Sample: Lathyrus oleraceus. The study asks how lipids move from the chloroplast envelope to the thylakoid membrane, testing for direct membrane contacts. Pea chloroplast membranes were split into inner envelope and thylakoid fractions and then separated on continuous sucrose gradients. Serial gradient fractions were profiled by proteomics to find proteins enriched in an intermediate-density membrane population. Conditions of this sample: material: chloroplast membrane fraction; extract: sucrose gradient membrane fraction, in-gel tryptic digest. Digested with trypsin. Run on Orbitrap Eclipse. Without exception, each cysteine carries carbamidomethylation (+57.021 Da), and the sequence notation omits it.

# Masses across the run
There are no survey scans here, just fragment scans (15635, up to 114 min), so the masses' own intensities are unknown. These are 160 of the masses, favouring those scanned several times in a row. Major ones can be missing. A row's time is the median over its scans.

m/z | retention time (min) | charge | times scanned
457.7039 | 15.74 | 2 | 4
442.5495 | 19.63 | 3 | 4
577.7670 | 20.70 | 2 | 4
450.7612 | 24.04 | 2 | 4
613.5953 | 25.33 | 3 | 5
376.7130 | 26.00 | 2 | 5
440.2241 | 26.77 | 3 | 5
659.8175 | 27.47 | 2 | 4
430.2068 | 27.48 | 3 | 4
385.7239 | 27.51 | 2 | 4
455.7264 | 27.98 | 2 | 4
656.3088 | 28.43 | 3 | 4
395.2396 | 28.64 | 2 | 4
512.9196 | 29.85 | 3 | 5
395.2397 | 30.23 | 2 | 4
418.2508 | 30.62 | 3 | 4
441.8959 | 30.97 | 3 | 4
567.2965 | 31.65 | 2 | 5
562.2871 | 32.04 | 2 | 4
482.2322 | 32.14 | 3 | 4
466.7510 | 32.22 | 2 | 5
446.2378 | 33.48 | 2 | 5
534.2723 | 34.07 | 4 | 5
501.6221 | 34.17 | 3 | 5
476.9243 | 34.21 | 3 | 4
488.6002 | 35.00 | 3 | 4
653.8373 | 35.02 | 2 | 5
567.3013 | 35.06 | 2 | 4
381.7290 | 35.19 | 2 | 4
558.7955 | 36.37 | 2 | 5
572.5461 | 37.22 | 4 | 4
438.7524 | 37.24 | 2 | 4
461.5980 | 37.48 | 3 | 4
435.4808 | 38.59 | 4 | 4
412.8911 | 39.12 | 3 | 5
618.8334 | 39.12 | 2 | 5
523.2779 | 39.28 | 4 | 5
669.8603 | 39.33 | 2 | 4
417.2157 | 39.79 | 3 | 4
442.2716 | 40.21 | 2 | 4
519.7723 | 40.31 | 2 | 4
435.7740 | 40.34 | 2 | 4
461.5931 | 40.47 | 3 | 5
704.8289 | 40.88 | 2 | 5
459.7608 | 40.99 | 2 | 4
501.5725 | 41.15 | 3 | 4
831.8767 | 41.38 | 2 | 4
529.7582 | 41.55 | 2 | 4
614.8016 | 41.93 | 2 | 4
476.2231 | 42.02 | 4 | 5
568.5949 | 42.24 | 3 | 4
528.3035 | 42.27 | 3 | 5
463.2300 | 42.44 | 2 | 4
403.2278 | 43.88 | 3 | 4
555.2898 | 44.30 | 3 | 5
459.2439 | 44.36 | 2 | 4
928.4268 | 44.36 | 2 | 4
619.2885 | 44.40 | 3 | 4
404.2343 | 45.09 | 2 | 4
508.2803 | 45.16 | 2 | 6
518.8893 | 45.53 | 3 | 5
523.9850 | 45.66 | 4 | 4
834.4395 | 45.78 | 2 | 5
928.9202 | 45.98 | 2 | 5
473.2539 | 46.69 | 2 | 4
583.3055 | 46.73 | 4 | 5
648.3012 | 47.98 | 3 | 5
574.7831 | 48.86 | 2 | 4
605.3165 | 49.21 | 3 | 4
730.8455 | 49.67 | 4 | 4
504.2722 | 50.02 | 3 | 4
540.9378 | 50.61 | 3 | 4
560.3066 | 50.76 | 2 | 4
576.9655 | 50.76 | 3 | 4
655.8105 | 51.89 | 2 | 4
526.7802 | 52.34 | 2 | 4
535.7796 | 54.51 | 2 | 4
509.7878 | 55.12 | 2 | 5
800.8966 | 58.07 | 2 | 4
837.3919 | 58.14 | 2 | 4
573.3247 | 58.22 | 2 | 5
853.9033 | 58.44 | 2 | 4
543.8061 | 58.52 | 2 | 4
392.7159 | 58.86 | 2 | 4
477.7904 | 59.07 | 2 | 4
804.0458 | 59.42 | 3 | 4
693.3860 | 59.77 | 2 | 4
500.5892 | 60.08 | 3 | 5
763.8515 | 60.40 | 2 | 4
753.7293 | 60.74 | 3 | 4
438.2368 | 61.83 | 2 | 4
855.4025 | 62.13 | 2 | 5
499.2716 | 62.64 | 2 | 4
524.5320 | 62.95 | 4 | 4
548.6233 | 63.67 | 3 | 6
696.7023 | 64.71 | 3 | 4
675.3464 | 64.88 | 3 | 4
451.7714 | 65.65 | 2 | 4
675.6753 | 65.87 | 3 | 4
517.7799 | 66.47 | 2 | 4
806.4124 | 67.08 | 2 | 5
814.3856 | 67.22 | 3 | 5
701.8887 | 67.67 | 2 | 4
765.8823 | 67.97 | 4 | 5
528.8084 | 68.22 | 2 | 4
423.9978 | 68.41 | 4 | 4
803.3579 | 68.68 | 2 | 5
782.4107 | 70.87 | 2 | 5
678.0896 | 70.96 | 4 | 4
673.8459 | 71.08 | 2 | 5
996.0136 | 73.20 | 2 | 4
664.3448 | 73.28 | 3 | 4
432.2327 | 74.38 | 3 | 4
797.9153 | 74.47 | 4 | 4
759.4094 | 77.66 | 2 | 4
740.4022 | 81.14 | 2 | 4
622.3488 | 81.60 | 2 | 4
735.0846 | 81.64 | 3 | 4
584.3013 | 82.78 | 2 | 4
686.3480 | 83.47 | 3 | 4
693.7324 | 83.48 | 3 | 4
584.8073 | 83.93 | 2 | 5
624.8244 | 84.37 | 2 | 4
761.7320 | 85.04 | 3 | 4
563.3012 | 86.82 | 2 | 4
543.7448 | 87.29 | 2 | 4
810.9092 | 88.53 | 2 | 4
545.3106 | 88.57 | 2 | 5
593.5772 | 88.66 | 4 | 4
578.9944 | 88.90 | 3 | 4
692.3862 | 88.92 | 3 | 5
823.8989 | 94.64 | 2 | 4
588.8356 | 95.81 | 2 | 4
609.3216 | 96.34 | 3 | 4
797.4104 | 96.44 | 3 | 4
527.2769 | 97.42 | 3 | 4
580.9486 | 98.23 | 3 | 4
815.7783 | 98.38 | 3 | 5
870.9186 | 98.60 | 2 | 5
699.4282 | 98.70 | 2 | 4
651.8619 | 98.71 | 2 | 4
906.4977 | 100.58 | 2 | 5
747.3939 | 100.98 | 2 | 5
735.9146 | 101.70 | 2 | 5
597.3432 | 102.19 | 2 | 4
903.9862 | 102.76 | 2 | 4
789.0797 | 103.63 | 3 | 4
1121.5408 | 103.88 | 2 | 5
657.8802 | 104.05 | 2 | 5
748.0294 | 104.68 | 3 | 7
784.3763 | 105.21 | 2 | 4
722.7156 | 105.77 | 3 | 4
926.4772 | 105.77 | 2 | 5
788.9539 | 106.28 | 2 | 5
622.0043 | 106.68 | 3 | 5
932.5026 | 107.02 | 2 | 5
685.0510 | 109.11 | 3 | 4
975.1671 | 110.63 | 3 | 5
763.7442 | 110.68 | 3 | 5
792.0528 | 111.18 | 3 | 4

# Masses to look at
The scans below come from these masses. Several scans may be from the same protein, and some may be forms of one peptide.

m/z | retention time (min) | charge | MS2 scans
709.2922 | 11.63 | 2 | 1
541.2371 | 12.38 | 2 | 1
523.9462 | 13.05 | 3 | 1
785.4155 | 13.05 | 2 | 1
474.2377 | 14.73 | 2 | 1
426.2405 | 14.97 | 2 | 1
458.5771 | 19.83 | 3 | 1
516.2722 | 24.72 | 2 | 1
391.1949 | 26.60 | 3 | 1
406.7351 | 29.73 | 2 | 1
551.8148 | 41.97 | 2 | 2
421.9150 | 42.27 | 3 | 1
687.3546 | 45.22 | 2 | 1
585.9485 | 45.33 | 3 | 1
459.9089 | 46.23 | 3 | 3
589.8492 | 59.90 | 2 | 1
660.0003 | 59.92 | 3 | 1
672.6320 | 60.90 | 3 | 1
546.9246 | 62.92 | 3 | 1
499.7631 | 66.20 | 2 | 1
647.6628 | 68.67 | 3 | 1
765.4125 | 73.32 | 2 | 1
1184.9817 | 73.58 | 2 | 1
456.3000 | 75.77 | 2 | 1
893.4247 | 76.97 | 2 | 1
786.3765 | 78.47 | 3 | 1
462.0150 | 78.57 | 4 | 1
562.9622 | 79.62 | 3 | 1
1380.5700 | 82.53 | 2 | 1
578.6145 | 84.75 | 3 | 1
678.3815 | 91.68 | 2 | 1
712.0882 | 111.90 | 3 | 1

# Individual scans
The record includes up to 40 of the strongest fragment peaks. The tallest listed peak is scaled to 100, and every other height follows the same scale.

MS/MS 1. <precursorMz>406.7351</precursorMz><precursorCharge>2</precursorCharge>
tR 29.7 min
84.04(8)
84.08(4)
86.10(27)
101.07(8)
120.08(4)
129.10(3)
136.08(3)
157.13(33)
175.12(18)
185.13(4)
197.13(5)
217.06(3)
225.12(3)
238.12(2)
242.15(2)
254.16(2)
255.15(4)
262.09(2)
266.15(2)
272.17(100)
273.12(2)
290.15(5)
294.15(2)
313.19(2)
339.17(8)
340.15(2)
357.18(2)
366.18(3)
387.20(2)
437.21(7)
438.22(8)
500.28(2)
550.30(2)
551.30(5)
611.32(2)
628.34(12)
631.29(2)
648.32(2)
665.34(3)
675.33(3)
Proposed peptide: AIQLDPR - confident
Marked peaks: 84.04 (imm Q-NH3); 86.10 (imm L/I); 101.07 (imm Q); 157.13 (a2); 175.12 (y1); 185.13 (b2); 242.15 (internal IQ); 254.16 (y2-H2O); 255.15 (y2-NH3); 272.17 (y2); 313.19 (b3); 357.18 (internal QLD); 387.20 (y3); 500.28 (y4); 611.32 (y5-NH3); 628.34 (y5)

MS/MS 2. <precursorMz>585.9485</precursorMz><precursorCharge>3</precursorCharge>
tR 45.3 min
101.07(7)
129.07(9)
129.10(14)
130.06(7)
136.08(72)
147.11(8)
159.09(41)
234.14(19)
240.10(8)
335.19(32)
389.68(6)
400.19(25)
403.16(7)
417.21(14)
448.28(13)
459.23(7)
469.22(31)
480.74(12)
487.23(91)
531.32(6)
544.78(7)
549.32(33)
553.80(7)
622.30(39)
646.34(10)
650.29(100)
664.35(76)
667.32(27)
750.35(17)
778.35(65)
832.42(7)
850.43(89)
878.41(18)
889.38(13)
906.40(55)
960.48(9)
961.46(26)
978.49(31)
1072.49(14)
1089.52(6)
Proposed peptide: RNESYQQWDTLTSK - confident
Marked peaks: 101.07 (imm Q); 129.10 (y1-H2O); 136.08 (imm Y); 147.11 (y1); 234.14 (y2); 335.19 (y3); 389.68 (b6^2); 400.19 (b3); 403.16 (internal WDT); 417.21 (y7-NH3^2); 448.28 (y4); 459.23 (a4); 469.22 (b4-H2O); 480.74 (y8-H2O^2); 487.23 (b4); 531.32 (y5-H2O); 544.78 (y9-H2O^2); 549.32 (y5); 622.30 (a5); 646.34 (y6-H2O); 650.29 (b5); 664.35 (y6); 750.35 (a6); 778.35 (b6); 832.42 (y7-H2O); 850.43 (y7); 878.41 (a7); 889.38 (b7-NH3); 906.40 (b7); 960.48 (y8-H2O); 961.46 (y8-NH3); 978.49 (y8); 1089.52 (y9-NH3)

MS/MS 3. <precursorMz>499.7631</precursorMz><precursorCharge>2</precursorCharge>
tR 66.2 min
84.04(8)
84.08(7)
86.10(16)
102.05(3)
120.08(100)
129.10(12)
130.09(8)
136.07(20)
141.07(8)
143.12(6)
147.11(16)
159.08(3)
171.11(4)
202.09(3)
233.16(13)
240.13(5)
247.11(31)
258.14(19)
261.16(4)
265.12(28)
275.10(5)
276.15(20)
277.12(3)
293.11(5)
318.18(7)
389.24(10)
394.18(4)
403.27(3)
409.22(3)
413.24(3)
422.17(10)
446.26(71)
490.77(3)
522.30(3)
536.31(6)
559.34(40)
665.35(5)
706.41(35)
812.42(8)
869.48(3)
Proposed peptide: unassigned

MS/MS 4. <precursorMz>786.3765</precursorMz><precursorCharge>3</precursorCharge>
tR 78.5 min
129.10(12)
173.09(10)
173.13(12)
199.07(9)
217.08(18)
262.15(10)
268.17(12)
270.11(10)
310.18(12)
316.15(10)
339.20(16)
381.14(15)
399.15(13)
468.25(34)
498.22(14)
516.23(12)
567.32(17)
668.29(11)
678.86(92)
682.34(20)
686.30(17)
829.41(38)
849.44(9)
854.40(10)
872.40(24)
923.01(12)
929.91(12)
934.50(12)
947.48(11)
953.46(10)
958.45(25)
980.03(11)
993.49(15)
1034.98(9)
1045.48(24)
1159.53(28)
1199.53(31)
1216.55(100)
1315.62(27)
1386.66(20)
Proposed peptide: EASEVSTPAVAVGNSEFDVSAYK - confident
Marked peaks: 129.10 (y1-H2O); 173.09 (a2); 199.07 (internal SE-H2O); 217.08 (internal SE); 268.17 (internal PAV); 270.11 (b3-H2O); 310.18 (y2); 316.15 (internal SEV); 339.20 (internal PAVA); 399.15 (b4-H2O); 468.25 (y4); 498.22 (b5-H2O); 516.23 (b5); 567.32 (y5); 682.34 (y6); 686.30 (b7-H2O); 829.41 (y7); 872.40 (b9); 953.46 (b10-H2O); 958.45 (y8); 1045.48 (y9); 1159.53 (y10); 1199.53 (y11-NH3); 1216.55 (y11); 1315.62 (y12); 1386.66 (y13)

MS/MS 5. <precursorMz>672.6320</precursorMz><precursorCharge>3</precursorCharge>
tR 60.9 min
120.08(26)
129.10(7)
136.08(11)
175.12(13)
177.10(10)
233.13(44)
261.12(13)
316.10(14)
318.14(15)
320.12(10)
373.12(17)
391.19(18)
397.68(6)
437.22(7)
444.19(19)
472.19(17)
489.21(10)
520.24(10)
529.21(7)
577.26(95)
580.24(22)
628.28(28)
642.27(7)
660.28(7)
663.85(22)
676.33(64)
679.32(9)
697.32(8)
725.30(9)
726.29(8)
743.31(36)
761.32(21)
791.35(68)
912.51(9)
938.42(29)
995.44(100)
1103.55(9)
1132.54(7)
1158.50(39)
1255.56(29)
Proposed peptide: QGM(+15.99)GVGGGTPYGFDVGESER - confident
Marked peaks: 120.08 (imm F); 136.08 (imm Y); 175.12 (y1); 233.13 (internal PY-CO); 261.12 (internal PY); 316.10 (b3-NH3); 318.14 (internal PYG); 320.12 (internal GFD); 373.12 (b4-NH3); 391.19 (y3); 472.19 (b5-NH3); 489.21 (b5); 520.24 (y4); 529.21 (b6-NH3); 577.26 (y5); 580.24 (internal PYGFD); 628.28 (y11^2); 642.27 (b8-H2O); 660.28 (b8); 676.33 (y6); 697.32 (b9-CH4SO); 743.31 (b9-H2O); 761.32 (b9); 791.35 (y7); 938.42 (y8); 995.44 (y9); 1158.50 (y10); 1255.56 (y11)

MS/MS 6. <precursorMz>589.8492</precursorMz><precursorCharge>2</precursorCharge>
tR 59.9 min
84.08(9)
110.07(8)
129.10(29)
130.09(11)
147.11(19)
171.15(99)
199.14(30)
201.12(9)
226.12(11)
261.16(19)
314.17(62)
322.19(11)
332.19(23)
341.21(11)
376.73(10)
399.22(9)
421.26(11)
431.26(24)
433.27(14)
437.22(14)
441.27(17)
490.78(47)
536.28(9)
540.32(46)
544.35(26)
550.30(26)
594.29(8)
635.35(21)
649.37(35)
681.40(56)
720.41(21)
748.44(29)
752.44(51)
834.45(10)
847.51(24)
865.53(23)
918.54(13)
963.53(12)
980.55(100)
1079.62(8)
Proposed peptide: VVDLAHLVANK - confident
Marked peaks: 84.08 (imm K-NH3); 110.07 (imm H); 129.10 (y1-H2O); 130.09 (y1-NH3); 147.11 (y1); 171.15 (a2); 199.14 (b2); 261.16 (y2); 314.17 (b3); 322.19 (internal LAH); 332.19 (y3); 341.21 (y6^2); 376.73 (y7^2); 399.22 (internal VDLA); 421.26 (internal AHLV); 431.26 (y4); 433.27 (y8^2); 437.22 (internal DLAH); 490.78 (y9^2); 540.32 (y10^2); 544.35 (y5); 635.35 (b6); 681.40 (y6); 748.44 (b7); 752.44 (y7); 847.51 (b8); 865.53 (y8); 918.54 (b9); 963.53 (y9-NH3); 980.55 (y9); 1079.62 (y10)

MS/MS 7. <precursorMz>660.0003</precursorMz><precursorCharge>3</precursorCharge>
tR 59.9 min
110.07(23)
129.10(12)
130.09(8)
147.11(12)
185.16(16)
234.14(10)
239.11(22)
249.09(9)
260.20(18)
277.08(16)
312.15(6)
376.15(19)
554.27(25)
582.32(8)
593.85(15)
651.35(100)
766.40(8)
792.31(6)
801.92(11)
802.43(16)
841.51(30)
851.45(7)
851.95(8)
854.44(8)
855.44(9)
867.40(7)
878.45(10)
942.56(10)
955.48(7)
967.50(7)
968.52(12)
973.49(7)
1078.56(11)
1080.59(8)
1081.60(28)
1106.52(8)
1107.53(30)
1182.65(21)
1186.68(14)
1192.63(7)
Proposed peptide: M(+15.99)EVATDEPFTPIKQDIK - confident
Marked peaks: 129.10 (y1-H2O); 130.09 (y1-NH3); 147.11 (y1); 249.09 (a2); 260.20 (y2); 277.08 (b2); 312.15 (b3-CH4SO); 376.15 (b3); 582.32 (internal PIKQD); 593.85 (y10^2); 766.40 (y13^2); 792.31 (b7); 801.92 (y14^2); 802.43 (y14^2 isotope); 841.51 (y7); 851.45 (y15^2); 851.95 (y15^2 isotope); 942.56 (y8); 1186.68 (y10)

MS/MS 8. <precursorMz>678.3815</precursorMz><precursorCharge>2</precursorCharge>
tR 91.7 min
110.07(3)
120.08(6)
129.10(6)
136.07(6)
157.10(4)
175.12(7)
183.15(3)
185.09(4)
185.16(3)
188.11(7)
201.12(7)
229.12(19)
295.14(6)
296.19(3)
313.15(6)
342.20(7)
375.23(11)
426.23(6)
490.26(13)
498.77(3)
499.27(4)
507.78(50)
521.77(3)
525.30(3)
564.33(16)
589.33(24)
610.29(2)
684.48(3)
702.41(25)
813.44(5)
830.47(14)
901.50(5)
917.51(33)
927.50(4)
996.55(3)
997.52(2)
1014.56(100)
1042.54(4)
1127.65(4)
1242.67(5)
Proposed peptide: LDLPSQLVDSLR - confident
Marked peaks: 157.10 (internal PS-CO); 175.12 (y1); 185.09 (internal PS); 201.12 (a2); 229.12 (b2); 295.14 (internal PSQ-H2O); 313.15 (internal PSQ); 342.20 (b3); 375.23 (y3); 426.23 (internal LPSQ); 490.26 (y4); 498.77 (y9-H2O^2); 499.27 (y9-NH3^2); 507.78 (y9^2); 525.30 (internal PSQLV); 564.33 (y10^2); 589.33 (y5); 702.41 (y6); 813.44 (y7-NH3); 830.47 (y7); 917.51 (y8); 996.55 (y9-H2O); 1014.56 (y9); 1127.65 (y10); 1242.67 (y11)

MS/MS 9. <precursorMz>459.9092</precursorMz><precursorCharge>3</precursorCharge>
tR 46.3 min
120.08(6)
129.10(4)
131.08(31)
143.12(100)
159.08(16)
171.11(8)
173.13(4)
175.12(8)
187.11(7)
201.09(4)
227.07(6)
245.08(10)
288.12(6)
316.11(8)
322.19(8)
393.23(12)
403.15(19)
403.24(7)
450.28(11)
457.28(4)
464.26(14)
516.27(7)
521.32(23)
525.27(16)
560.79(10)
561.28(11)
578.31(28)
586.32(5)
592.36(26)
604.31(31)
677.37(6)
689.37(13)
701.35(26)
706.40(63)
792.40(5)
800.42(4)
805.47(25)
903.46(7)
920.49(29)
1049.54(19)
Proposed peptide: GISAEDVNAAFRK - probable; alternatively KGISAEDVNAAFR - unlikely
Marked peaks (best match): 120.08 (imm F); 129.10 (y1-H2O); 131.08 (internal SA-CO); 143.12 (a2); 159.08 (internal SA); 171.11 (b2); 201.09 (internal AE); 227.07 (internal ED-H2O); 245.08 (internal ED); 288.12 (internal SAE); 316.11 (internal AED); 403.15 (internal SAED); 403.24 (y7^2); 450.28 (y3); 516.27 (y9-H2O^2); 521.32 (y4); 525.27 (y9^2); 560.79 (y10^2); 592.36 (y5); 604.31 (y11^2); 689.37 (y6-NH3); 706.40 (y6); 805.47 (y7); 903.46 (y8-NH3); 920.49 (y8); 1049.54 (y9)

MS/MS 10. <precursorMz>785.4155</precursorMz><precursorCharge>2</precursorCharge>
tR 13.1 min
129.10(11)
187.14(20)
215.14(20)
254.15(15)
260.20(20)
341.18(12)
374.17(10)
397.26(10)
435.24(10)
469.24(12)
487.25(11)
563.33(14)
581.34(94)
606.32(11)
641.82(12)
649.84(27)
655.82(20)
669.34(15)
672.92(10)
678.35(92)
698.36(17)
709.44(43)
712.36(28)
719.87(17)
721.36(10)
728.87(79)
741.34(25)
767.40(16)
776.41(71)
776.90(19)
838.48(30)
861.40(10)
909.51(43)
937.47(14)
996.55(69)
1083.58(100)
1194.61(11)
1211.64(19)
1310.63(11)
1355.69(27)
Proposed peptide: LTGSQSSAEKPSHLK - confident
Marked peaks: 129.10 (y1-H2O); 187.14 (a2); 215.14 (b2); 254.15 (b3-H2O); 260.20 (y2); 341.18 (b4-H2O); 374.17 (internal TGSQ); 397.26 (y3); 435.24 (internal PSHL); 469.24 (b5-H2O); 487.25 (b5); 563.33 (y5-H2O); 581.34 (y5); 606.32 (y11^2); 649.84 (y12^2); 655.82 (b13^2); 669.34 (y13-H2O^2); 678.35 (y13^2); 709.44 (y6); 712.36 (b14^2); 719.87 (y14-H2O^2); 728.87 (y14^2); 776.41 (prec-H2O^2); 776.90 (prec-NH3^2); 838.48 (y7); 861.40 (b9); 909.51 (y8); 996.55 (y9); 1083.58 (y10); 1194.61 (y11-NH3); 1211.64 (y11); 1310.63 (b13); 1355.69 (y13)

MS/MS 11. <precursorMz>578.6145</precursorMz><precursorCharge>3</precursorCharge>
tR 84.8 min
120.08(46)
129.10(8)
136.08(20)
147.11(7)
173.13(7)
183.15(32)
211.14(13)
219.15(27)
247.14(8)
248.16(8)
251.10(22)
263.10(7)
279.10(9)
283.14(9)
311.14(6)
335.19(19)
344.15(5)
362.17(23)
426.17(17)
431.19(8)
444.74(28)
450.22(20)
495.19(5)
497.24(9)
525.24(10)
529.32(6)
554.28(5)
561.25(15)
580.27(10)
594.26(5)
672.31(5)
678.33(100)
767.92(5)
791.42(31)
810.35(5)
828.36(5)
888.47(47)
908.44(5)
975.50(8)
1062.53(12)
Proposed peptide: VFDYFSSPIVEDSTK - confident
Marked peaks: 120.08 (imm F); 129.10 (y1-H2O); 136.08 (imm Y); 147.11 (y1); 183.15 (internal PI-CO); 211.14 (internal PI); 219.15 (a2); 247.14 (b2); 248.16 (y2); 251.10 (internal DY-CO); 263.10 (internal FD); 279.10 (internal DY); 283.14 (internal YF-CO); 311.14 (internal YF); 335.19 (y3); 344.15 (internal VED); 362.17 (b3); 426.17 (internal FDY); 444.74 (y8^2); 450.22 (y4); 497.24 (a4); 525.24 (b4); 554.28 (internal PIVED); 561.25 (y5-H2O); 672.31 (b5); 678.33 (y6); 791.42 (y7); 828.36 (b7-H2O); 888.47 (y8); 975.50 (y9); 1062.53 (y10)

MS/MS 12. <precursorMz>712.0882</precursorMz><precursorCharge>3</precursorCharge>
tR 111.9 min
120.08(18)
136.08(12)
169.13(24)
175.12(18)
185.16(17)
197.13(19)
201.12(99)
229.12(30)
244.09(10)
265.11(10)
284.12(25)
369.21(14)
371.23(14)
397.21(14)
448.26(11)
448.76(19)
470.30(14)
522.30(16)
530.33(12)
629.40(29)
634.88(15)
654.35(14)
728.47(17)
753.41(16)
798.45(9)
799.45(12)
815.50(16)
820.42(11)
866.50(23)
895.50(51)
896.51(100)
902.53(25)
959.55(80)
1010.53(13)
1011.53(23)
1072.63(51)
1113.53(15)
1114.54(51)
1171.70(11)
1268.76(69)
Proposed peptide: IVTGVPDAIPVIGSSVVELLR - confident
Marked peaks: 169.13 (internal VP-CO); 175.12 (y1); 185.16 (a2); 197.13 (internal VP); 201.12 (internal VT); 229.12 (internal VE); 284.12 (internal PDA); 371.23 (b4); 397.21 (internal PDAI); 470.30 (b5); 530.33 (y4); 629.40 (y5); 634.88 (y12^2); 728.47 (y6); 753.41 (b8); 815.50 (y7); 866.50 (b9); 902.53 (y8); 959.55 (y9); 1072.63 (y10); 1171.70 (y11); 1268.76 (y12)

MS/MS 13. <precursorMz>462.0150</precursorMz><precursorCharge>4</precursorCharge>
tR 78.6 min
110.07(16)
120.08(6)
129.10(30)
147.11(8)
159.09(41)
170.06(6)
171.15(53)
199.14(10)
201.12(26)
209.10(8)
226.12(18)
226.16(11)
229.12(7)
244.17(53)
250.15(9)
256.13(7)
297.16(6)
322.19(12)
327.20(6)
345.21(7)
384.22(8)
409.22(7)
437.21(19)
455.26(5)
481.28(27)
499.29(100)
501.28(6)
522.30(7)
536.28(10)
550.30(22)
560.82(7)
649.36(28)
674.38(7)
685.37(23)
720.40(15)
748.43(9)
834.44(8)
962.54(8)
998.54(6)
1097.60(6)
Against scan 6, the neutral mass is about 666.35 Da heavier. Recurring here: scan 6's b2, b7 and y1. Shifted by that mass, divided by the ion's charge: scan 6's y3 to 998.54 (y9 here), y4 to 1097.60 (y10 here), y6^2 to 674.38 (y12^2 here).
Proposed peptide: VVDLAHLVANKWPGTPK - confident
Marked peaks: 110.07 (imm H); 129.10 (y1-H2O); 147.11 (y1); 159.09 (imm W); 171.15 (a2); 199.14 (b2); 201.12 (internal DL-CO); 209.10 (internal AH); 226.16 (y2-H2O); 229.12 (internal DL); 244.17 (y2); 250.15 (y5^2); 256.13 (internal PGT); 322.19 (internal LAH); 327.20 (y3-H2O); 345.21 (y3); 384.22 (y4-H2O); 437.21 (internal DLAH); 481.28 (y5-H2O); 499.29 (y5); 674.38 (y12^2); 685.37 (y6); 748.43 (b7); 998.54 (y9); 1097.60 (y10)

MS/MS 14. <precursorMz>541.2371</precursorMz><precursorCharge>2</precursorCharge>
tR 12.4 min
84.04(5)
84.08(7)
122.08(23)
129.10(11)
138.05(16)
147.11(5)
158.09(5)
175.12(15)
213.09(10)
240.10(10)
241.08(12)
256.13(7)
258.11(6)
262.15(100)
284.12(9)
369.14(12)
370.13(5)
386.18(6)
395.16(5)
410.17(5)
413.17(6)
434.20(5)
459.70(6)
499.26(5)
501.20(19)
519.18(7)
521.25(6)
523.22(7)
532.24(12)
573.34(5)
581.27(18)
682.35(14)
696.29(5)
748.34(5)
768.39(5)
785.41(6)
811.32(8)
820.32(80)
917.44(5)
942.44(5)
Proposed peptide: GGRDDFGDSR - confident
Marked peaks: 158.09 (y1-NH3); 175.12 (y1); 262.15 (y2); 386.18 (b4); 434.20 (y4); 501.20 (b5); 581.27 (y5); 696.29 (y6); 811.32 (y7); 820.32 (b8)

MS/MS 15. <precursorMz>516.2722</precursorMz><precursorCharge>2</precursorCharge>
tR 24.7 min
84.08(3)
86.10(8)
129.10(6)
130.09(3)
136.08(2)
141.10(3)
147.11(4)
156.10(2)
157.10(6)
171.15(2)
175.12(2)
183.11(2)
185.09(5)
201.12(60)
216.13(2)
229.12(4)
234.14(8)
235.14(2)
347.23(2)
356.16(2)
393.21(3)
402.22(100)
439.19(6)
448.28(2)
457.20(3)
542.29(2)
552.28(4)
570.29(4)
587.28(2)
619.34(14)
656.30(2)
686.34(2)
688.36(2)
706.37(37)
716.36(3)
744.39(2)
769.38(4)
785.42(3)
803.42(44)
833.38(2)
Proposed peptide: DIPSGNTISK - confident
Marked peaks: 84.08 (imm K-NH3); 86.10 (imm L/I); 129.10 (y1-H2O); 130.09 (y1-NH3); 147.11 (y1); 157.10 (internal PS-CO); 185.09 (internal PS); 201.12 (a2); 216.13 (y2-H2O); 229.12 (b2); 234.14 (y2); 347.23 (y3); 356.16 (internal PSGN); 393.21 (y8-H2O^2); 402.22 (y8^2); 448.28 (y4); 457.20 (internal PSGNT); 570.29 (internal PSGNTI); 619.34 (y6); 688.36 (y7-H2O); 706.37 (y7); 785.42 (y8-H2O); 803.42 (y8)

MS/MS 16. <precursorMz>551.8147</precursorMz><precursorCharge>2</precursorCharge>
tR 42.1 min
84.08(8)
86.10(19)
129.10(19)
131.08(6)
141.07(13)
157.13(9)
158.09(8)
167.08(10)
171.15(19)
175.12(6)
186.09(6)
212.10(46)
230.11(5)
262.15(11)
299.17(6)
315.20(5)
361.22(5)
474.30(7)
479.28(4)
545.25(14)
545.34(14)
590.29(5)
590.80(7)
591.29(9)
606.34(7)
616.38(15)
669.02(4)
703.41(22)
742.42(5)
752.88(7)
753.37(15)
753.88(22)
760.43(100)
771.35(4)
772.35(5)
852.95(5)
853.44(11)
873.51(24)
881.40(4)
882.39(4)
Proposed peptide: GTALGSAALVSR - confident
Marked peaks: 86.10 (imm L/I); 131.08 (a2); 141.07 (b2-H2O); 158.09 (y1-NH3); 175.12 (y1); 212.10 (b3-H2O); 230.11 (b3); 262.15 (y2); 361.22 (y3); 474.30 (y4); 545.34 (y5); 616.38 (y6); 703.41 (y7); 760.43 (y8); 873.51 (y9)
Likely co-fragmented peptide: RDICPECDGAGFVR, charge 3, m/z 551.25; its peaks: 545.25 (b4); 606.34 (y6); 771.35 (b6); 881.40 (y8)

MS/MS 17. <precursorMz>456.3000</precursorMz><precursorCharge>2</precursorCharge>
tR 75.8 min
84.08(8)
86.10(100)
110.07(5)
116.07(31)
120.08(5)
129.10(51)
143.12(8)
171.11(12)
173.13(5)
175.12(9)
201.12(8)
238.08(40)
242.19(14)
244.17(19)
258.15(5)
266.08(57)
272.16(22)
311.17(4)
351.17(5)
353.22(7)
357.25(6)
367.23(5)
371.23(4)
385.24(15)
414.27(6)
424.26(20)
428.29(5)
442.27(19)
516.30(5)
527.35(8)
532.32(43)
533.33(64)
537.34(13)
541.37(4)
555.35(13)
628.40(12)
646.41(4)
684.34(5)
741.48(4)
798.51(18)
Proposed peptide: IGLSLALKP - confident
Marked peaks: 84.08 (imm K-NH3); 86.10 (imm L/I); 116.07 (y1); 143.12 (a2); 171.11 (b2); 244.17 (y2); 258.15 (internal GLS); 272.16 (internal SLA); 353.22 (b4-H2O); 357.25 (y3); 371.23 (b4); 385.24 (internal LSLA); 428.29 (y4); 527.35 (a6); 537.34 (b6-H2O); 541.37 (y5); 555.35 (b6); 628.40 (y6); 741.48 (y7); 798.51 (y8)

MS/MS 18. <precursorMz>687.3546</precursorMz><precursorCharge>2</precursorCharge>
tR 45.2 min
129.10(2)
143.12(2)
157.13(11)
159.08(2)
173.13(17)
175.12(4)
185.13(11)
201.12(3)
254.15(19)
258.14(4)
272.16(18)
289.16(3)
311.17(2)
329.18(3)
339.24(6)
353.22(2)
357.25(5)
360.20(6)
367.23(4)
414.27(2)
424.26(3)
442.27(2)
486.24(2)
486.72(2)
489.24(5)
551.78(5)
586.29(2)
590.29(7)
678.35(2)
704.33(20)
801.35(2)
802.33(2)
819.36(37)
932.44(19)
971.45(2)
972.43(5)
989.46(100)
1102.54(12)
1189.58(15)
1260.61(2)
Proposed peptide: LASIGLDNTEANR - confident
Marked peaks: 157.13 (a2); 159.08 (internal AS); 173.13 (internal SI-CO); 175.12 (y1); 185.13 (b2); 201.12 (internal SI); 254.15 (b3-H2O); 258.14 (internal SIG); 272.16 (b3); 289.16 (y2); 329.18 (internal ASIG); 360.20 (y3); 367.23 (b4-H2O); 414.27 (a5); 424.26 (b5-H2O); 442.27 (b5); 486.72 (y9-NH3^2); 489.24 (y4); 551.78 (y10^2); 586.29 (y11-H2O^2); 590.29 (y5); 678.35 (prec-H2O^2); 704.33 (y6); 801.35 (y7-H2O); 802.33 (y7-NH3); 819.36 (y7); 932.44 (y8); 971.45 (y9-H2O); 972.43 (y9-NH3); 989.46 (y9); 1102.54 (y10); 1189.58 (y11); 1260.61 (y12)

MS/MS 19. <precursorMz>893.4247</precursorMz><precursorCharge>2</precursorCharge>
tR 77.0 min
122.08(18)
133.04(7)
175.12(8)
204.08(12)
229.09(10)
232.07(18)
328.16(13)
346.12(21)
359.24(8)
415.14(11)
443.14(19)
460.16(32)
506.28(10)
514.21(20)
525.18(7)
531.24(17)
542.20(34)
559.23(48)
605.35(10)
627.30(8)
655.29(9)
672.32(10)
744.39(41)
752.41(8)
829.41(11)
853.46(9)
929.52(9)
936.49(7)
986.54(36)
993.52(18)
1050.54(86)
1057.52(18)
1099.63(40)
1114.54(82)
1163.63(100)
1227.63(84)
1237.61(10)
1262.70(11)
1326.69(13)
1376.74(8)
Proposed peptide: CANNVLGGM(+15.99)TFVM(+15.99)LAR - confident
Marked peaks: 133.04 (a1); 175.12 (y1); 204.08 (a2); 229.09 (internal NN); 232.07 (b2); 328.16 (internal NNV); 346.12 (b3); 359.24 (y3); 443.14 (b4-NH3); 460.16 (b4); 506.28 (y4); 531.24 (a5); 542.20 (b5-NH3); 559.23 (b5); 605.35 (y5); 655.29 (b6-NH3); 672.32 (b6); 752.41 (y6); 853.46 (y7); 993.52 (y9-CH4SO); 1050.54 (y10-CH4SO); 1057.52 (y9); 1114.54 (y10); 1163.63 (y11-CH4SO); 1227.63 (y11); 1262.70 (y12-CH4SO); 1326.69 (y12); 1376.74 (y13-CH4SO)

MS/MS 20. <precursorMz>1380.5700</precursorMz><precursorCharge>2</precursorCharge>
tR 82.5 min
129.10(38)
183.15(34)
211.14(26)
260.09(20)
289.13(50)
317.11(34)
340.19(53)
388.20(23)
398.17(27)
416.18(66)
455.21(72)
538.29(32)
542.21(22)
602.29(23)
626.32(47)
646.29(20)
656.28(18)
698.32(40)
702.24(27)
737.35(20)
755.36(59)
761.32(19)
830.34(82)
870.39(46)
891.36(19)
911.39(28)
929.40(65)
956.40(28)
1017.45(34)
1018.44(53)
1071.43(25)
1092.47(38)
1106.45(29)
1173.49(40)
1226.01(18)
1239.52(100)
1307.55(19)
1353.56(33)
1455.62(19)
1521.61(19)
Proposed peptide: VGSGDPLEDFCETNPADEECKVYE - probable
Marked peaks: 129.10 (a2); 183.15 (internal PL-CO); 211.14 (internal PL); 260.09 (internal SGD); 289.13 (internal CK); 317.11 (internal GSGD); 340.19 (internal PLE); 388.20 (internal CKV); 398.17 (b5-H2O); 416.18 (b5); 455.21 (internal DPLE); 538.29 (y4); 542.21 (internal PADEE); 602.29 (internal PLEDF); 626.32 (b7); 698.32 (y5); 702.24 (internal PADEEC); 737.35 (b8-H2O); 755.36 (b8); 870.39 (b9); 956.40 (y7); 1017.45 (b10); 1071.43 (y8); 1239.52 (y10); 1353.56 (y11); 1521.61 (b14)

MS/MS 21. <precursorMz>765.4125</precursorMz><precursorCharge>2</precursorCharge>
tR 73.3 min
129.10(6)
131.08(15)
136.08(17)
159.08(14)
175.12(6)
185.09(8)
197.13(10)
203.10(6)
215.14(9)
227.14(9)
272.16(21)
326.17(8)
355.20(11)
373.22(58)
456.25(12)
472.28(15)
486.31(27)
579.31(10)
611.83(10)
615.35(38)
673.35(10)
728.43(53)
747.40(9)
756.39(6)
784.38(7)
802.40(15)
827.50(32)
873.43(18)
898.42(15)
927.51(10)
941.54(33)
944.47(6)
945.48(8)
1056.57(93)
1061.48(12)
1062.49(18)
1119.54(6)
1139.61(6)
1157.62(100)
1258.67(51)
Proposed peptide: SALTTN(+0.98)NVIELPTR - confident
Marked peaks: 131.08 (a2); 159.08 (b2); 175.12 (y1); 185.09 (internal TT-H2O); 197.13 (internal LT-H2O); 203.10 (internal TT); 215.14 (internal LT); 272.16 (b3); 355.20 (b4-H2O); 373.22 (y3); 456.25 (b5-H2O); 486.31 (y4); 579.31 (y10^2); 615.35 (y5); 728.43 (y6); 784.38 (b8-H2O); 802.40 (b8); 827.50 (y7); 941.54 (y8); 1056.57 (y9); 1139.61 (b11-H2O); 1157.62 (b11); 1258.67 (y11)

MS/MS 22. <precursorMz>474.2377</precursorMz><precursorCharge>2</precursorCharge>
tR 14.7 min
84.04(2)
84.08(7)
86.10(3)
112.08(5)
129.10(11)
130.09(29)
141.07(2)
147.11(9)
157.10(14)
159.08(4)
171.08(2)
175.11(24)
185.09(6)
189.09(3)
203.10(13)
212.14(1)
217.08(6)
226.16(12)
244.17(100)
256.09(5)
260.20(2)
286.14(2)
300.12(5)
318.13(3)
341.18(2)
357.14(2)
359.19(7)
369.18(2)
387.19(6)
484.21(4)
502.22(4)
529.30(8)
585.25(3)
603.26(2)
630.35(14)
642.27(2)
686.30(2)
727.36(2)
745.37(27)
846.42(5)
Proposed peptide: TTDTGIDPK - confident
Marked peaks: 84.08 (imm K-NH3); 86.10 (imm L/I); 129.10 (y1-H2O); 130.09 (y1-NH3); 141.07 (internal TG-H2O); 147.11 (y1); 159.08 (internal TG); 175.11 (a2); 185.09 (b2-H2O); 189.09 (internal TD-CO); 203.10 (b2); 217.08 (internal TD); 226.16 (y2-H2O); 244.17 (y2); 286.14 (internal GID); 300.12 (b3-H2O); 318.13 (b3); 341.18 (y3-H2O); 359.19 (y3); 387.19 (internal DTGI); 529.30 (y5); 630.35 (y6); 686.30 (b7-H2O); 727.36 (y7-H2O); 745.37 (y7); 846.42 (y8)

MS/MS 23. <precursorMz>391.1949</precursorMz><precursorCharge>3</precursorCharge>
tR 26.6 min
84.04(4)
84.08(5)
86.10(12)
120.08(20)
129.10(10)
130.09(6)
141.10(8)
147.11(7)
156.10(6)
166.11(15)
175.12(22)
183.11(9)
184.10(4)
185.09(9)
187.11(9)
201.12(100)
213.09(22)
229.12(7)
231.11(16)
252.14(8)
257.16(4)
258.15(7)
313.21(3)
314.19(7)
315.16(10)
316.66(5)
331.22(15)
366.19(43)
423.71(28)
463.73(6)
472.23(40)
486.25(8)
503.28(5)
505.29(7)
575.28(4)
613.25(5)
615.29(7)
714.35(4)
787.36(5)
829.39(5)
Proposed peptide: DLPDVEGDRR - confident
Marked peaks: 84.04 (imm E-H2O); 86.10 (imm L/I); 166.11 (y2^2); 175.12 (y1); 185.09 (internal PD-CO); 201.12 (a2); 213.09 (internal PD); 229.12 (b2); 252.14 (y4^2); 313.21 (y2-H2O); 314.19 (y2-NH3); 315.16 (y8^3); 316.66 (y5^2); 331.22 (y2); 366.19 (y6^2); 423.71 (y7^2); 463.73 (y8-NH3^2); 472.23 (y8^2); 486.25 (y4-NH3); 613.25 (internal PDVEGD); 615.29 (y5-NH3); 714.35 (y6-NH3); 829.39 (y7-NH3)

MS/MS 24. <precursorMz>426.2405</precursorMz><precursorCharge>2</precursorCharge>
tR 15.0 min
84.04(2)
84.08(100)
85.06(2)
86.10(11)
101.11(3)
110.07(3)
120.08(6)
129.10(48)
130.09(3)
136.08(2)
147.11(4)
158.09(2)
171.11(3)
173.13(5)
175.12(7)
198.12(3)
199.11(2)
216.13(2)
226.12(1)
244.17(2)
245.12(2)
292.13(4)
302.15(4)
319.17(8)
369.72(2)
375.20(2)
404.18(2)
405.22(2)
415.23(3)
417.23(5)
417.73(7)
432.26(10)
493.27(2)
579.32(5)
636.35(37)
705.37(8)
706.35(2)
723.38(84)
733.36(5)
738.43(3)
Proposed peptide: KSGFLGSR - confident
Marked peaks: 84.08 (imm K-NH3); 86.10 (imm L/I); 101.11 (a1); 120.08 (imm F); 158.09 (y1-NH3); 171.11 (internal LG); 175.12 (y1); 198.12 (b2-H2O); 199.11 (b2-NH3); 216.13 (b2); 245.12 (y2-NH3); 292.13 (internal SGF); 302.15 (y3-NH3); 319.17 (y3); 375.20 (internal GFLG); 405.22 (internal SGFL); 415.23 (y4-NH3); 417.23 (prec-H2O^2); 417.73 (prec-NH3^2); 432.26 (y4); 579.32 (y5); 636.35 (y6); 705.37 (y7-H2O); 706.35 (y7-NH3); 723.38 (y7)

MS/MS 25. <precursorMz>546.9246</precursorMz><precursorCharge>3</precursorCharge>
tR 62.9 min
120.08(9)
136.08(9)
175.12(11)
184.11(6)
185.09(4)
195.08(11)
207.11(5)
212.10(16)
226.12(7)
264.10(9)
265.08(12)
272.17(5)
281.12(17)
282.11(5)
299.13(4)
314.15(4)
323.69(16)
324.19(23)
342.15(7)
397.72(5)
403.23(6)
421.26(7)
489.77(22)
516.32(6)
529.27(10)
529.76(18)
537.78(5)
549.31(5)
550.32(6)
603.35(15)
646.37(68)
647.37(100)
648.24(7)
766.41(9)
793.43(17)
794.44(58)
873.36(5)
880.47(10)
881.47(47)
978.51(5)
Proposed peptide: SHM(+15.99)FEPGAYSLLDR - probable
Marked peaks: 120.08 (imm F); 136.08 (imm Y); 175.12 (y1); 403.23 (y3); 516.32 (y4); 603.35 (y5); 648.24 (b5); 766.41 (y6); 873.36 (b8)
Likely co-fragmented peptide: NPSFPQFVR, charge 2, m/z 546.29; its peaks: 212.10 (b2); 299.13 (b3); 421.26 (y3); 549.31 (y4); 646.37 (y5); 793.43 (y6); 880.47 (y7)

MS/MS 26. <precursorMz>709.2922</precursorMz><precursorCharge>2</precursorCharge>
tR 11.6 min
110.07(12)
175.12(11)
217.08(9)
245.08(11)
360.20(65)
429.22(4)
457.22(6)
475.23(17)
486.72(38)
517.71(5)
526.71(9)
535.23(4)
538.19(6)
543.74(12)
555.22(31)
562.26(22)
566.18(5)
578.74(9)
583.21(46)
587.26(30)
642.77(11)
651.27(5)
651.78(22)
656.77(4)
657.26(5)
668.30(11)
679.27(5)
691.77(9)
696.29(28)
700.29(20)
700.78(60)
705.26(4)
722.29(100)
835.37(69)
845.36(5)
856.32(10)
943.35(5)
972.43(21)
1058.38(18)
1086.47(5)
Proposed peptide: not identified
Several fragments fit a peptide of similar m/z: DESNHICSNGQR, charge 2, m/z 708.80; its peaks: 175.12 (y1); 245.08 (b2); 360.20 (y3); 583.21 (b5); 696.29 (b6); 856.32 (b7); 943.35 (b8)

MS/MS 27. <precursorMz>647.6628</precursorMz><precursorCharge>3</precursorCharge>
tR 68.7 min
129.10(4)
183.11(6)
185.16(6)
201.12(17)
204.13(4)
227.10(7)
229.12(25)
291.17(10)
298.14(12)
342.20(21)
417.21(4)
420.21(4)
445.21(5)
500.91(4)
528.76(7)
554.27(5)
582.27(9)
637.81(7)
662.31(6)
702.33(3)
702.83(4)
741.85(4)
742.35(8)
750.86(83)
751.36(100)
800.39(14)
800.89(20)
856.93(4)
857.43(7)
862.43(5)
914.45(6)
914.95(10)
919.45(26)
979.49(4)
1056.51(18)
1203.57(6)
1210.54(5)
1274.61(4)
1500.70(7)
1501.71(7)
Proposed peptide: IDIVPEAFHGSINQESGK - confident
Marked peaks: 129.10 (y1-H2O); 201.12 (a2); 204.13 (y2); 227.10 (internal PE); 229.12 (b2); 291.17 (y3); 298.14 (internal PEA); 342.20 (b3); 420.21 (y4); 445.21 (internal PEAF); 528.76 (y10^2); 582.27 (internal PEAFH); 637.81 (y12^2); 662.31 (y6); 702.33 (y13^2); 702.83 (y13^2 isotope); 741.85 (y14-H2O^2); 742.35 (y14-NH3^2); 750.86 (y14^2); 751.36 (y14^2 isotope); 800.39 (y15^2); 800.89 (y15^2 isotope); 856.93 (y16^2); 857.43 (y16^2 isotope); 862.43 (y8); 914.45 (y17^2); 914.95 (y17^2 isotope); 919.45 (y9); 1056.51 (y10); 1203.57 (y11); 1274.61 (y12); 1500.70 (y14); 1501.71 (y14 isotope)

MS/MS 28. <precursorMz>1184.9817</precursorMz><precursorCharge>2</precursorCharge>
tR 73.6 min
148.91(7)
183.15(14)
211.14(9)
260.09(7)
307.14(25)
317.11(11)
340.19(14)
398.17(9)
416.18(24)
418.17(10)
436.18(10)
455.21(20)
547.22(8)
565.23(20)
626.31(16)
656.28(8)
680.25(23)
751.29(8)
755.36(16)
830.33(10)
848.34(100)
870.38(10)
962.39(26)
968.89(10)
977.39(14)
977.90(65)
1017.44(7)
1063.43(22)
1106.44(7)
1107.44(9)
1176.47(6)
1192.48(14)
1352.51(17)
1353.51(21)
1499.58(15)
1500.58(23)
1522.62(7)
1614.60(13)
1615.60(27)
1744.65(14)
Relative to scan 20, the neutral mass is about 391.18 Da lighter. Shared peaks include scan 20's b5, b7, b8, b9 and b10. Moved by the same mass: scan 20's y5 to 307.14 (y2 here), y7 to 565.23 (y4 here), y8 to 680.25 (y5 here), y10 to 848.34 (y7 here), y11 to 962.39 (y8 here).
Proposed peptide: VGSGDPLEDFCETNPADEECK - confident
Marked peaks: 183.15 (internal PL-CO); 211.14 (internal PL); 260.09 (internal SGD); 307.14 (y2); 317.11 (internal GSGD); 340.19 (internal PLE); 398.17 (b5-H2O); 416.18 (b5); 418.17 (y3-H2O); 436.18 (y3); 455.21 (internal DPLE); 547.22 (y4-H2O); 565.23 (y4); 626.31 (b7); 680.25 (y5); 751.29 (y6); 755.36 (b8); 830.33 (y7-H2O); 848.34 (y7); 870.38 (b9); 962.39 (y8); 977.39 (y16^2); 1017.44 (b10); 1063.43 (y9); 1176.47 (prec-NH3^2); 1192.48 (y10); 1352.51 (y11); 1353.51 (y11 isotope); 1499.58 (y12); 1500.58 (y12 isotope); 1614.60 (y13)

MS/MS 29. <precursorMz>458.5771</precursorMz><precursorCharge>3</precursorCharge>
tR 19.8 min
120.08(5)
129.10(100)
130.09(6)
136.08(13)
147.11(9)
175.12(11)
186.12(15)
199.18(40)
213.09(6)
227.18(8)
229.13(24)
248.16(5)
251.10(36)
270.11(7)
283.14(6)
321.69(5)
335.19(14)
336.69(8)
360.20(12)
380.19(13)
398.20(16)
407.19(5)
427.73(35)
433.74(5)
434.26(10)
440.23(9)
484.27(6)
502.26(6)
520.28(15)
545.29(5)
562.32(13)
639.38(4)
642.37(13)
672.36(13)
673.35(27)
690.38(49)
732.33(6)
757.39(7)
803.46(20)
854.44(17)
Proposed peptide: DYKIPDGKPANR - confident
Marked peaks: 136.08 (imm Y); 175.12 (y1); 229.13 (y4^2); 251.10 (a2); 270.11 (internal PDG); 283.14 (internal PAN); 321.69 (y6^2); 360.20 (y3); 398.20 (internal PDGK); 407.19 (b3); 427.73 (y8^2); 440.23 (y4-NH3); 484.27 (y9^2); 502.26 (b4-H2O); 520.28 (b4); 642.37 (y6); 757.39 (y7); 854.44 (y8)
Likely co-fragmented peptide: LLQQVSTK, charge 2, m/z 458.78; its peaks: 147.11 (y1); 227.18 (b2); 248.16 (y2); 335.19 (y3); 434.26 (y4); 562.32 (y5); 690.38 (y6); 803.46 (y7)

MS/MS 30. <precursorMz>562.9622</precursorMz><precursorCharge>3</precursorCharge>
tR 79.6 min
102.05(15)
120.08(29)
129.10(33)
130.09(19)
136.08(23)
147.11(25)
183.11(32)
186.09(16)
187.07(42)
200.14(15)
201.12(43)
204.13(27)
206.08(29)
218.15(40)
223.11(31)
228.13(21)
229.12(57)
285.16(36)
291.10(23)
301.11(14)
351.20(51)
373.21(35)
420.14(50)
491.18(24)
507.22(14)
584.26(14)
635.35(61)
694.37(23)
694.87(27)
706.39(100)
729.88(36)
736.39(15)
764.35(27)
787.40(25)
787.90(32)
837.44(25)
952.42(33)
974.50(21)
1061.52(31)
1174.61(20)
Proposed peptide: LDAGGVLSHTFELEAK - confident
Marked peaks: 102.05 (imm E); 120.08 (imm F); 129.10 (y1-H2O); 130.09 (y1-NH3); 147.11 (y1); 186.09 (internal AGG); 200.14 (y2-H2O); 201.12 (a2); 218.15 (y2); 229.12 (b2); 285.16 (internal AGGV); 301.11 (internal DAGG); 694.37 (y13^2); 694.87 (y13^2 isotope); 729.88 (y14^2); 736.39 (y6); 787.40 (y15^2); 787.90 (y15^2 isotope); 837.44 (y7); 974.50 (y8); 1061.52 (y9); 1174.61 (y10)

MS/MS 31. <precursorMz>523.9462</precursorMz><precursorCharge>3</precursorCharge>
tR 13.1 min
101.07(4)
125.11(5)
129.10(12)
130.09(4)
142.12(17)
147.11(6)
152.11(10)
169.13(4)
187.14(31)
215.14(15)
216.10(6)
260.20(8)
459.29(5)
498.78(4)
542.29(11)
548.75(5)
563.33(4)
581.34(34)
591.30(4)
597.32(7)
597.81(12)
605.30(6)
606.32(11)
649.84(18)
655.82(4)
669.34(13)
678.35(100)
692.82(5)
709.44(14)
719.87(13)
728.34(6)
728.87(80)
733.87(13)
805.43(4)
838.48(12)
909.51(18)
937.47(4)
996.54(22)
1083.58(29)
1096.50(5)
The same neutral mass as scan 10, at another charge and at about the same time. Recurring here: that scan's y7, y8, y9, y10, y11^2, y12^2, y13^2 and y14^2.
Proposed peptide: LTGSQSSAEKPSHLK - confident
Marked peaks: 101.07 (imm Q); 129.10 (y1-H2O); 130.09 (y1-NH3); 147.11 (y1); 187.14 (a2); 215.14 (b2); 216.10 (internal SQ); 260.20 (y2); 498.78 (y9^2); 542.29 (y10^2); 563.33 (y5-H2O); 581.34 (y5); 597.32 (y11-H2O^2); 597.81 (y11-NH3^2); 606.32 (y11^2); 649.84 (y12^2); 655.82 (b13^2); 669.34 (y13-H2O^2); 678.35 (y13^2); 709.44 (y6); 719.87 (y14-H2O^2); 728.87 (y14^2); 838.48 (y7); 909.51 (y8); 996.54 (y9); 1083.58 (y10)

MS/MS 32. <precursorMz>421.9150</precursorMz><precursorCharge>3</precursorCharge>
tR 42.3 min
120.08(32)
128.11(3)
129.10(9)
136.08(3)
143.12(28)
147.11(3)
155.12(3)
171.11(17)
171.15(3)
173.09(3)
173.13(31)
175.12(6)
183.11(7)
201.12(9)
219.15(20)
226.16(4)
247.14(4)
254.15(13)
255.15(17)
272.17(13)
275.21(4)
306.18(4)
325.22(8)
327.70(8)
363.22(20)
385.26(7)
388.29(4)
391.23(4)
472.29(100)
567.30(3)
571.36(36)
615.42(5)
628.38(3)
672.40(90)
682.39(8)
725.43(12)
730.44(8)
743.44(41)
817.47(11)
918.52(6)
Proposed peptide: FVVTSN(+0.98)GAVLKK - confident
Marked peaks: 120.08 (imm F); 129.10 (y1-H2O); 147.11 (y1); 219.15 (a2); 247.14 (b2); 275.21 (y2); 388.29 (y3); 615.42 (y6); 730.44 (y7); 817.47 (y8); 918.52 (y9)

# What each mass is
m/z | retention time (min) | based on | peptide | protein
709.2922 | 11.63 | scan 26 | unknown | -
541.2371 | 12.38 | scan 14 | GGRDDFGDSR | RNA helicase (A0A9D4XTH6)
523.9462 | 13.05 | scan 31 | LTGSQSSAEKPSHLK | Protein RETICULATA-RELATED 3 (A0A9D4XWY1)
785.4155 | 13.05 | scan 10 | LTGSQSSAEKPSHLK | Protein RETICULATA-RELATED 3 (A0A9D4XWY1)
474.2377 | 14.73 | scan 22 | TTDTGIDPK | Ycf3-interacting protein 1 (A0A9D4XDN6)
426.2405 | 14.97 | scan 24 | KSGFLGSR | Glutathione peroxidase (A0A9D5B1M3)
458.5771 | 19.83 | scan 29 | DYKIPDGKPANR | inorganic diphosphatase (A0A9D5BRC8)
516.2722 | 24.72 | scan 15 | DIPSGNTISK | RNA helicase (A0A9D4XTH6)
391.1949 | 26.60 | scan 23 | DLPDVEGDRR | Homogentisate phytyltransferase 2 (A0A9D4W552)
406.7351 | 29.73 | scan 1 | AIQLDPR | Uncharacterized protein (A0A9D4WBP2)
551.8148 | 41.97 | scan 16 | GTALGSAALVSR | Homogentisate phytyltransferase 2 (A0A9D4W552)
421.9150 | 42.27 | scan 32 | FVVTSN(+0.98)GAVLKK | Enoyl reductase (ER) domain-containing protein (A0A9D4XEI3)
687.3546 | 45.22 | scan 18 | LASIGLDNTEANR | Fructose-bisphosphate aldolase (A0A9D4WGV9)
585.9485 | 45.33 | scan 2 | RNESYQQWDTLTSK | Maltose excess protein 1 (A0A9D4VSV7)
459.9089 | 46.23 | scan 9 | GISAEDVNAAFRK | GAPB
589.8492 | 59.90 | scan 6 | VVDLAHLVANK | GAPB
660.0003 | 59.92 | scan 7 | M(+15.99)EVATDEPFTPIKQDIK | inorganic diphosphatase (A0A9D5BRC8)
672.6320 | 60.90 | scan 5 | QGM(+15.99)GVGGGTPYGFDVGESER | peptidylprolyl isomerase (A0A9D4W605)
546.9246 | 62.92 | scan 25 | SHM(+15.99)FEPGAYSLLDR | Protein RETICULATA-RELATED 3 (A0A9D4XWY1)
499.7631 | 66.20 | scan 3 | unknown | -
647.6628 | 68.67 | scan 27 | IDIVPEAFHGSINQESGK | Uncharacterized protein (A0A9D5GXH4)
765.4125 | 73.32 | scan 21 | SALTTN(+0.98)NVIELPTR | Protein hhl1 (A0A9D4WT78)
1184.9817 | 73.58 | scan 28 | VGSGDPLEDFCETNPADEECK | GAPB
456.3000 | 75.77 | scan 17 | IGLSLALKP | POR1
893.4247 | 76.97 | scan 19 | CANNVLGGM(+15.99)TFVM(+15.99)LAR | Protein RETICULATA-RELATED 3 (A0A9D4XWY1)
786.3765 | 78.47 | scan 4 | EASEVSTPAVAVGNSEFDVSAYK | Urease accessory protein UreH-like transmembrane domain-containing protein (A0A9D5A014)
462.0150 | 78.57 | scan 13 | VVDLAHLVANKWPGTPK | GAPB
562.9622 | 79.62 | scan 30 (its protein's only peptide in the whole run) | LDAGGVLSHTFELEAK | Translocon-associated protein subunit beta (A0A9D4XV76) (rests on one peptide)
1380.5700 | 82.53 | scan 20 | VGSGDPLEDFCETNPADEECKVYE | GAPB
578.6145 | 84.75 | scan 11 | VFDYFSSPIVEDSTK | ATPD
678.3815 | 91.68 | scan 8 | LDLPSQLVDSLR | RNA helicase (A0A9D4XTH6)
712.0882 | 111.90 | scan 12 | IVTGVPDAIPVIGSSVVELLR | petB

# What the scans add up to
- Scans 6, 9, 13, 20 and 28: 5 peptides of Glyceraldehyde-3-phosphate dehydrogenase B, chloroplastic (GAPB, P12859). These scans cover residues 339-351 and 411-451 of its 451 residues.
- Scans 7 and 29: 2 peptides of inorganic diphosphatase (KIW84_015634, A0A9D5BRC8). These scans cover residues 110-126 and 240-251 of its 291 residues.
- Scans 8, 14 and 15: 3 peptides of RNA helicase (KIW84_030752, A0A9D4XTH6). These scans cover residues 122-133, 628-637 and 696-705 of its 784 residues.
- Scans 10, 19, 25 and 31: 3 peptides of Protein RETICULATA-RELATED 3 (KIW84_033874, A0A9D4XWY1). These scans cover residues 178-191 and 287-317 of its 342 residues.
- Scans 16 and 23: 2 peptides of Homogentisate phytyltransferase 2 (KIW84_062457, A0A9D4W552). These scans cover residues 108-119 and 285-294 of its 389 residues.